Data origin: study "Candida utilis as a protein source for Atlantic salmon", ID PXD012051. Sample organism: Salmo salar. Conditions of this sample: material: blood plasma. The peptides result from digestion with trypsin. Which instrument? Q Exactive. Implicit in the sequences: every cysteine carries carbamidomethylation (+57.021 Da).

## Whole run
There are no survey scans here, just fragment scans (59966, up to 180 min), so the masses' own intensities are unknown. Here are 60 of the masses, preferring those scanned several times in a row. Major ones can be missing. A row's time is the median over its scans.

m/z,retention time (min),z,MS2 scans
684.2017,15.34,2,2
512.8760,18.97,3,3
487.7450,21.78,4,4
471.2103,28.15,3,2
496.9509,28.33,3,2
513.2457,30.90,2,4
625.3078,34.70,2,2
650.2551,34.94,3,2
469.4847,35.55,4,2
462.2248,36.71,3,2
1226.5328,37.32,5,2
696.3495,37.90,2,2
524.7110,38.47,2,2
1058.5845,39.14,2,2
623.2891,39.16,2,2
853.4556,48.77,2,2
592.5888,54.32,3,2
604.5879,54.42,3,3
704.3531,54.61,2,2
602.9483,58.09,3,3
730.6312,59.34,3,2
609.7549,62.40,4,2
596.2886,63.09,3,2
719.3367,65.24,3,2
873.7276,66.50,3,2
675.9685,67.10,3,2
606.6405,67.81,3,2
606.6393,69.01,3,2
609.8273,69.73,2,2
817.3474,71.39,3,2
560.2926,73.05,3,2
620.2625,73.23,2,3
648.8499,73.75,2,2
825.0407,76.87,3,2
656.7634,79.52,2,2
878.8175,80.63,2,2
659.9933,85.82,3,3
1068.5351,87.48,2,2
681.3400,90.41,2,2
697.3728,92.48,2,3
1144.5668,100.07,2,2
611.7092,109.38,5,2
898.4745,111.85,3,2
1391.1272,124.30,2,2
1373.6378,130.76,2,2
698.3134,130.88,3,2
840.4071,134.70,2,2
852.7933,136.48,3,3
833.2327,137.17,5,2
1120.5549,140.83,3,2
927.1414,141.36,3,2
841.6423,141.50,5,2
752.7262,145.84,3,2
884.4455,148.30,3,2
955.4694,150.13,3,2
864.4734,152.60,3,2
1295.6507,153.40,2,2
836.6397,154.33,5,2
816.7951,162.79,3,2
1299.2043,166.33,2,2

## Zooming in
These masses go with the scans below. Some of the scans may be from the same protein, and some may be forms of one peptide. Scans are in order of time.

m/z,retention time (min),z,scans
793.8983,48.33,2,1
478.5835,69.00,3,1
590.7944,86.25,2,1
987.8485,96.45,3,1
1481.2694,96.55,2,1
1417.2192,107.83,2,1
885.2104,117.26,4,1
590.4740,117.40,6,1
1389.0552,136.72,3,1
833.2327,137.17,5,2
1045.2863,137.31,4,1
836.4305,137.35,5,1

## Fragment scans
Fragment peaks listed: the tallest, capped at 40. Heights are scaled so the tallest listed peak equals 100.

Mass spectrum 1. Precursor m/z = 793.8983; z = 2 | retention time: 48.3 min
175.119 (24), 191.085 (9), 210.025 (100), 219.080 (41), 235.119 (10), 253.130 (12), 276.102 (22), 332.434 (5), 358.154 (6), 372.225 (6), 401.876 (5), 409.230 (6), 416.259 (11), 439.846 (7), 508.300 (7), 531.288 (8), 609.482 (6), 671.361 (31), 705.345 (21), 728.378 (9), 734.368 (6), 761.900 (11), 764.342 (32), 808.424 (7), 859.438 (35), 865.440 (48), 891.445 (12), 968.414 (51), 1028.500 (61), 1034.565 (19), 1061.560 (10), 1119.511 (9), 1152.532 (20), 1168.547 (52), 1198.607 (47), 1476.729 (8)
Best hit: M(ox)AGLGLYGHYVRPH
Estimated confidence: 99%
Peak assignments:
191.09 → a2
219.08 → b2
235.12 → y2-H2O
253.13 → y2
276.10 → b3
409.23 → y3
508.30 → y4
671.36 → y5
761.90 → prec-CH4SO 2+
808.42 → y6
865.44 → y7
1028.50 → y8
1198.61 → y10

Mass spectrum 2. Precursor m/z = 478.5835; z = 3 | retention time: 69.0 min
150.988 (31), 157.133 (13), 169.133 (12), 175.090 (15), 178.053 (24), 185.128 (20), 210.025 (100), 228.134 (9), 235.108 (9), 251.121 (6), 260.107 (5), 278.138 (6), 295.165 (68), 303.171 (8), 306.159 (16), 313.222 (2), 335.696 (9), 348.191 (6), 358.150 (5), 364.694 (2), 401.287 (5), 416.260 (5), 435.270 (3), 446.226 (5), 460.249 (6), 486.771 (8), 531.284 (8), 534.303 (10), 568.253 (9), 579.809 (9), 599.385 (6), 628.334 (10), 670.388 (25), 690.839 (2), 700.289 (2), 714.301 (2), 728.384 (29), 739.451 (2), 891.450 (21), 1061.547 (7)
Best hit: MAGLGLYGHYVRP
Estimated confidence: 90%
Peak assignments:
175.09 → a2
260.11 → b3
364.69 → y6 2+
446.23 → y7 2+
531.28 → y9 2+
534.30 → y4
728.38 → y6
891.45 → y7
1061.55 → y9

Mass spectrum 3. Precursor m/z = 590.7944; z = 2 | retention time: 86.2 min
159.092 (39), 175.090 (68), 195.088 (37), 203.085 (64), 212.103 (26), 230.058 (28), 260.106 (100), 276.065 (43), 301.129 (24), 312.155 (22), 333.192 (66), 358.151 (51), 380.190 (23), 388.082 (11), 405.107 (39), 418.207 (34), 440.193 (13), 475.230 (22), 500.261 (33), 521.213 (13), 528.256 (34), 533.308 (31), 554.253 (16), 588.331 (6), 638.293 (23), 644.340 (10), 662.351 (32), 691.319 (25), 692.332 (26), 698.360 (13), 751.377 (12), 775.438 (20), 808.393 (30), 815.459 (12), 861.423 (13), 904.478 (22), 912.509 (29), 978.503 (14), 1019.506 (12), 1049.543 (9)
Compared with scan 2, the neutral mass is about 253.15 Da lighter. The peaks in common include that scan's b3. Moved by the same mass: scan 2's y6 to 475.23 (y4 here), y7 to 638.29 (y5 here), y9 to 808.39 (y7 here).
Best hit: MAGLGLYGHYV
Estimated confidence: 99%
Peak assignments:
175.09 → a2
203.09 → b2
260.11 → b3
358.15 → int YGH
418.21 → y3
475.23 → y4
521.21 → int YGHY
638.29 → y5
751.38 → y6
808.39 → y7
978.50 → y9
1049.54 → y10

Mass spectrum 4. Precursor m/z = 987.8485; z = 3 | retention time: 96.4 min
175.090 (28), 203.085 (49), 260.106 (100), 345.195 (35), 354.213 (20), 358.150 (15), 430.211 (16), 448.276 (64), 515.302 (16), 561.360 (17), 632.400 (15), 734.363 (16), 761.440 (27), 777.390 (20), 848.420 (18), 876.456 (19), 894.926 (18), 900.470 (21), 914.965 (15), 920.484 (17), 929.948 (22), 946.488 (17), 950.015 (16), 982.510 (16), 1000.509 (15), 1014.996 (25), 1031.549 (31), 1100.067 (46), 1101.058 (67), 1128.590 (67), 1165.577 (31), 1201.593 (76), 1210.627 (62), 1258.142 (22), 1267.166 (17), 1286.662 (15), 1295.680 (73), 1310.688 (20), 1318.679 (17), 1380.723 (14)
Best hit: MAGLGLYGHYVRPHVGTYLDEAITSIK
Estimated confidence: 99%
Peak assignments:
175.09 → a2
203.09 → b2
260.11 → b3
358.15 → int YGH
430.21 → b5
448.28 → y4
561.36 → y5
632.40 → y6
761.44 → y7
876.46 → y8
900.47 → y16 2+
920.48 → y25 3+
950.02 → y17 2+
1031.55 → y18 2+
1100.07 → y19 2+
1101.06 → b20 2+
1128.59 → y20 2+
1165.58 → b21 2+
1201.59 → y21-NH3 2+
1258.14 → y22-NH3 2+
1286.66 → y23-NH3 2+
1310.69 → y12
1318.68 → b12

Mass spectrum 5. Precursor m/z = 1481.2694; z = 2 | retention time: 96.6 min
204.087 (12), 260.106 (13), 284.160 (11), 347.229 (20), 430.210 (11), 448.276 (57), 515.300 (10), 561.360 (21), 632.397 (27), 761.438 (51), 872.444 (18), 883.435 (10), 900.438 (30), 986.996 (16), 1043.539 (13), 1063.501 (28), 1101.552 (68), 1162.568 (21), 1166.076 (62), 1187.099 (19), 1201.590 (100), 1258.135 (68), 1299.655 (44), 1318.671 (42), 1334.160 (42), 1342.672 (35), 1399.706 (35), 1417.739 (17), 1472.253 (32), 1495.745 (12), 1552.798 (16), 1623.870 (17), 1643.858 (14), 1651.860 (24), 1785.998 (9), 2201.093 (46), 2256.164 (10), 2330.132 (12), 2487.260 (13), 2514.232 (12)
The same neutral mass as scan 4, at another charge and at about the same time. Shared peaks include scan 4's b3, b5, b12, y4, y5, y6 and y7.
Best hit: MAGLGLYGHYVRPHVGTYLDEAITSIK
Estimated confidence: 99%
Peak assignments:
260.11 → b3
347.23 → y3
430.21 → b5
448.28 → y4
561.36 → y5
632.40 → y6
761.44 → y7
872.44 → a9
900.44 → b9
987.00 → b18 2+
1043.54 → b19 2+
1063.50 → b10
1162.57 → b11
1318.67 → b12
1342.67 → b25-H2O 2+
1399.71 → b26-NH3 2+
1472.25 → prec-H2O 2+
1643.86 → y15
1651.86 → b15
2201.09 → b20
2256.16 → y20
2330.13 → b21

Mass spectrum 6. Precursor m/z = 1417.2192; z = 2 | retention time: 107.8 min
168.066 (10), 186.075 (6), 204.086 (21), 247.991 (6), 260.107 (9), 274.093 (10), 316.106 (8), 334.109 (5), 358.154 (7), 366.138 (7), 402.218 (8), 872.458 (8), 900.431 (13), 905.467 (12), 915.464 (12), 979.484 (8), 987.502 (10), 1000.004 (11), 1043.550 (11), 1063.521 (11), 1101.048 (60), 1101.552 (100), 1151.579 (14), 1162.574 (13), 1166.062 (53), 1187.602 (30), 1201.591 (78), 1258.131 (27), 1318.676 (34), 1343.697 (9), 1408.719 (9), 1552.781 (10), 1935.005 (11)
Compared with scan 4, this peptide measures about 128.10 Da lighter. Recurring here: that scan's b3, b12 and b20 2+.
Best hit: MAGLGLYGHYVRPHVGTYLDEAITSI
Estimated confidence: 90%
Peak assignments:
260.11 → b3
358.15 → int YGH
900.43 → b9
905.47 → b17 2+
1043.55 → b19 2+
1063.52 → b10
1101.05 → b20 2+
1101.55 → b20 2+ M+1
1162.57 → b11
1318.68 → b12
1408.72 → prec-NH3 2+
1552.78 → b14

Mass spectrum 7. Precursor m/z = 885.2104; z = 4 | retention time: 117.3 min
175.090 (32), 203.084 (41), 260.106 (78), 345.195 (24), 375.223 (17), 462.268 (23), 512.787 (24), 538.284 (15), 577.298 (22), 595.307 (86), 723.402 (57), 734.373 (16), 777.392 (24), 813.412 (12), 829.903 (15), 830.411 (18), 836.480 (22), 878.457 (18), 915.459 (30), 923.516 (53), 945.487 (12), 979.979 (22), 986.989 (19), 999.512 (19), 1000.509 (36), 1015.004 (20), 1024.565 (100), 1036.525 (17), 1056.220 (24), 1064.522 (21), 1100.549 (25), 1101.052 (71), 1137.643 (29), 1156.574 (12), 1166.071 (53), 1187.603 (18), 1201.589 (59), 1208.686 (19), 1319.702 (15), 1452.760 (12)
Relative to scan 5, the neutral mass is about 576.29 Da heavier. Shared peaks include scan 5's b3 and b18 2+. Moved by the same mass: that scan's y3 to 923.52 (y8 here), y4 to 1024.57 (y9 here), y5 to 1137.64 (y10 here), y6 to 1208.69 (y11 here).
Best hit: MAGLGLYGHYVRPHVGTYLDEAITSIKGYLDK
Estimated confidence: 90%
Peak assignments:
175.09 → a2
203.08 → b2
260.11 → b3
375.22 → y3
462.27 → y8 2+
512.79 → y9 2+
538.28 → y4
577.30 → y5-H2O
595.31 → y5
723.40 → y6
734.37 → b20 3+
777.39 → b21 3+
836.48 → y7
923.52 → y8
986.99 → b18 2+
1024.57 → y9
1101.05 → b20 2+
1137.64 → y10
1156.57 → b21-H2O 2+
1208.69 → y11
1319.70 → y23 2+
1452.76 → y13

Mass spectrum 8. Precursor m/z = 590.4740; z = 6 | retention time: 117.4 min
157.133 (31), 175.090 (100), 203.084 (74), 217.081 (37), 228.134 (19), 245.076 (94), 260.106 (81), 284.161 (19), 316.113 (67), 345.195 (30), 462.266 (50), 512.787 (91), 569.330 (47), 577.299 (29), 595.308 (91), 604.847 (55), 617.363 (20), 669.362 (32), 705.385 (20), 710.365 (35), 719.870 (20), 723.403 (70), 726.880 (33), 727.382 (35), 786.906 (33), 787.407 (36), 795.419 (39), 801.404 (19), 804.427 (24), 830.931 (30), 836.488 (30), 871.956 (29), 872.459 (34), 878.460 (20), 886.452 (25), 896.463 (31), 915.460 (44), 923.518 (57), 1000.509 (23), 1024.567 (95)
The same neutral mass as scan 7, at another charge and at about the same time. Recurring here: that scan's b3, y5, y6, y7, y8, y8 2+, y9 and y9 2+.
Best hit: MAGLGLYGHYVRPHVGTYLDEAITSIKGYLDK
Estimated confidence: 90%
Peak assignments:
175.09 → a2
203.08 → b2
217.08 → int DE-CO
228.13 → int GLG
245.08 → int DE
260.11 → b3
316.11 → int DEA
462.27 → y8 2+
512.79 → y9 2+
569.33 → y10 2+
577.30 → y5-H2O
595.31 → y5
604.85 → y11 2+
669.36 → y12 2+
705.39 → y6-H2O
723.40 → y6
726.88 → y13 2+
727.38 → y13 2+ M+1
836.49 → y7
896.46 → b17-H2O 2+
923.52 → y8
1024.57 → y9

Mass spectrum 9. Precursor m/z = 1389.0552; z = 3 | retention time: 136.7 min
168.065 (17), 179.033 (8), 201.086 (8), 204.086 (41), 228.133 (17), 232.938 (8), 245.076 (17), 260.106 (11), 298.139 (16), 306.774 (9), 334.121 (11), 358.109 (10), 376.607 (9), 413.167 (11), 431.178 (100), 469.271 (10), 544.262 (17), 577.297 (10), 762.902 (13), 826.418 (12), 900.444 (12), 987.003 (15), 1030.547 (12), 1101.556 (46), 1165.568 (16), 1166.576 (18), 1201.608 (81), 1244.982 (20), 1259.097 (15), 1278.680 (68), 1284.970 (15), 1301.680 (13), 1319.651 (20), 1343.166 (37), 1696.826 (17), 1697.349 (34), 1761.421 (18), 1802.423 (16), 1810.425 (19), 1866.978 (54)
Best hit: MAGLGLYGHYVRPHVGTYLDEAITSIKGYLDKVLPAED selected as M+3
Estimated confidence: 90%
Peak assignments:
201.09 → int EA
228.13 → int GLG
245.08 → y2-H2O
260.11 → b3
298.14 → int PAE
334.12 → y3
413.17 → y4-H2O
431.18 → y4
544.26 → y5
826.42 → b15 2+
900.44 → b9
987.00 → b18 2+
1165.57 → b21 2+
1201.61 → y11-H2O
1301.68 → y35 3+
1343.17 → b25-NH3 2+
1810.43 → y32 2+
1866.98 → y33 2+

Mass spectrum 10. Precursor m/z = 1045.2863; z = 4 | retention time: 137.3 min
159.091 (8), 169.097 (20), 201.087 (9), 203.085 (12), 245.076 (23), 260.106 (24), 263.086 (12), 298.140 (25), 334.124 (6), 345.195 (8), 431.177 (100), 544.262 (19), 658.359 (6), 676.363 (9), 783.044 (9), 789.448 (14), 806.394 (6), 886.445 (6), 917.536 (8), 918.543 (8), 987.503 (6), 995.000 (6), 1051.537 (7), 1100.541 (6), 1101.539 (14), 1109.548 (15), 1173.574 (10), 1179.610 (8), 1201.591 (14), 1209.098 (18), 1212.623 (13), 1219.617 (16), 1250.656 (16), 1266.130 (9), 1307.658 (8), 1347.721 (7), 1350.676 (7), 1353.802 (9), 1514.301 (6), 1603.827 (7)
Best hit: M(ox)AGLGLYGHYVRPHVGTYLDEAITSIKGYLDKVLPAED
Estimated confidence: 30%
Other candidates: MAGLGLYGH(ox)YVRPHVGTYLDEAITSIKGYLDKVLPAED (25%); MAGLGLYGHYVRPH(ox)VGTYLDEAITSIKGYLDKVLPAED (25%); MAGLGLYGHYVRP(ox)HVGTYLDEAITSIKGYLDKVLPAED (10%)
Peak assignments, taking the likeliest candidate:
169.10 → int PA
201.09 → int EA
245.08 → y2-H2O
263.09 → y2
298.14 → int PAE
334.12 → y3
431.18 → y4
544.26 → y5
658.36 → b7-CH4SO
806.39 → b22 3+
886.45 → y8
995.00 → b18 2+
1051.54 → b19 2+
1100.54 → b20-NH3 2+
1173.57 → b21 2+
1201.59 → y11-H2O
1209.10 → b22 2+
1219.62 → y11
1307.66 → b24-NH3 2+
1347.72 → y12
1350.68 → b25-H2O 2+

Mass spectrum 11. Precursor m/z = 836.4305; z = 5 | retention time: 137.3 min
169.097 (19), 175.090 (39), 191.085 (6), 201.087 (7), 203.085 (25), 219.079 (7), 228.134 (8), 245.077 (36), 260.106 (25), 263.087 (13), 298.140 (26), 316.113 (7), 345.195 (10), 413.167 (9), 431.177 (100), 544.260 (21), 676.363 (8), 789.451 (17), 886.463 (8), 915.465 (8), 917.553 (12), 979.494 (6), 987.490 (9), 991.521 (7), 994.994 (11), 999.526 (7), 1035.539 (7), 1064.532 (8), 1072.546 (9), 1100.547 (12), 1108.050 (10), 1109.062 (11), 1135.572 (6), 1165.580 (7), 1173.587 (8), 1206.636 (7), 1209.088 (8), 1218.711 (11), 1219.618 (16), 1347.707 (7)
Best hit: M(ox)AGLGLYGHYVRPHVGTYLDEAITSIKGYLDKVLPAED
Estimated confidence: 65%
Other candidates: MAGLGLYGH(ox)YVRPHVGTYLDEAITSIKGYLDKVLPAED (10%); MAGLGLYGHYVRPH(ox)VGTYLDEAITSIKGYLDKVLPAED (10%)
Peak assignments, taking the likeliest candidate:
169.10 → int PA
191.09 → a2
201.09 → int EA
219.08 → b2
228.13 → int GLG
245.08 → y2-H2O
263.09 → y2
298.14 → int PAE
316.11 → y3-H2O
413.17 → y4-H2O
431.18 → y4
544.26 → y5
994.99 → b18 2+
999.53 → y9
1209.09 → b22 2+
1219.62 → y11
1347.71 → y12

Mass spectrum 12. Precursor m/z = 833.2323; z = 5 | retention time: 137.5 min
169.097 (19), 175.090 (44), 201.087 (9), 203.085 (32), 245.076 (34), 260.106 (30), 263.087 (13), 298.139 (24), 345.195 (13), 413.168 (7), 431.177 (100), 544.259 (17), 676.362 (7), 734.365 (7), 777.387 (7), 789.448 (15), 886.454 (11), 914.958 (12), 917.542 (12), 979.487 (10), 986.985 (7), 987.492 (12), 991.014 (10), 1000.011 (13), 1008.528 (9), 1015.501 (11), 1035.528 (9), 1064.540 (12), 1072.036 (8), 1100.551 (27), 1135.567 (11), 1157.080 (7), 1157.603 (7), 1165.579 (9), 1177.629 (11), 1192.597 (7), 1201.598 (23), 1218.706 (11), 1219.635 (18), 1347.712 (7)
Relative to scan 7, the neutral mass is about 624.31 Da heavier. Recurring here: that scan's b2, b3, b18 2+, b20 3+ and b21 3+. Shifted by that mass: that scan's y5 to 1219.64 (y11 here), y6 to 1347.71 (y12 here).
Best hit: MAGLGLYGHYVRPHVGTYLDEAITSIKGYLDKVLPAED
Estimated confidence: 90%
Peak assignments:
169.10 → int PA
175.09 → a2
201.09 → int EA
203.09 → b2
245.08 → y2-H2O
260.11 → b3
263.09 → y2
298.14 → int PAE
413.17 → y4-H2O
431.18 → y4
544.26 → y5
734.37 → b20 3+
777.39 → b21 3+
886.45 → y8
986.99 → b18 2+
987.49 → b18 2+ M+1
1157.08 → b21-NH3 2+
1165.58 → b21 2+
1192.60 → b22-NH3 2+
1201.60 → y11-H2O
1219.64 → y11
1347.71 → y12

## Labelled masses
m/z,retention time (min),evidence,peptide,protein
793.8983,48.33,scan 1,M(ox)AGLGLYGHYVRPH,Apolipoprotein A-II (A0A1S3RYP1)
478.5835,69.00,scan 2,MAGLGLYGHYVRP,Apolipoprotein A-II (A0A1S3RYP1)
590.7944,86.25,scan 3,MAGLGLYGHYV,Apolipoprotein A-II (A0A1S3RYP1)
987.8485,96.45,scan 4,MAGLGLYGHYVRPHVGTYLDEAITSIK,Apolipoprotein A-II (A0A1S3RYP1)
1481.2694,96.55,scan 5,MAGLGLYGHYVRPHVGTYLDEAITSIK,Apolipoprotein A-II (A0A1S3RYP1)
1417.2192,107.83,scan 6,MAGLGLYGHYVRPHVGTYLDEAITSI,Apolipoprotein A-II (A0A1S3RYP1)
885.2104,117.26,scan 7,MAGLGLYGHYVRPHVGTYLDEAITSIKGYLDK,Apolipoprotein A-II (A0A1S3RYP1)
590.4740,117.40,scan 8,MAGLGLYGHYVRPHVGTYLDEAITSIKGYLDK,Apolipoprotein A-II (A0A1S3RYP1)
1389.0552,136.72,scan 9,MAGLGLYGHYVRPHVGTYLDEAITSIKGYLDKVLPAED selected as M+3,Apolipoprotein A-II (A0A1S3RYP1)
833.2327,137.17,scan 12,MAGLGLYGHYVRPHVGTYLDEAITSIKGYLDKVLPAED,Apolipoprotein A-II (A0A1S3RYP1)
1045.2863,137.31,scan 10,M(ox)AGLGLYGHYVRPHVGTYLDEAITSIKGYLDKVLPAED (site uncertain),Apolipoprotein A-II (A0A1S3RYP1)
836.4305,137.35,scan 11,M(ox)AGLGLYGHYVRPHVGTYLDEAITSIKGYLDKVLPAED (site uncertain),Apolipoprotein A-II (A0A1S3RYP1)

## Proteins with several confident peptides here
- Scans 1, 2, 3, 4, 5, 6, 7, 8, 9, 10, 11 and 12: 7 peptides of Apolipoprotein A-II (LOC106605687, A0A1S3RYP1). These scans cover residues 148-185 of its 185 residues.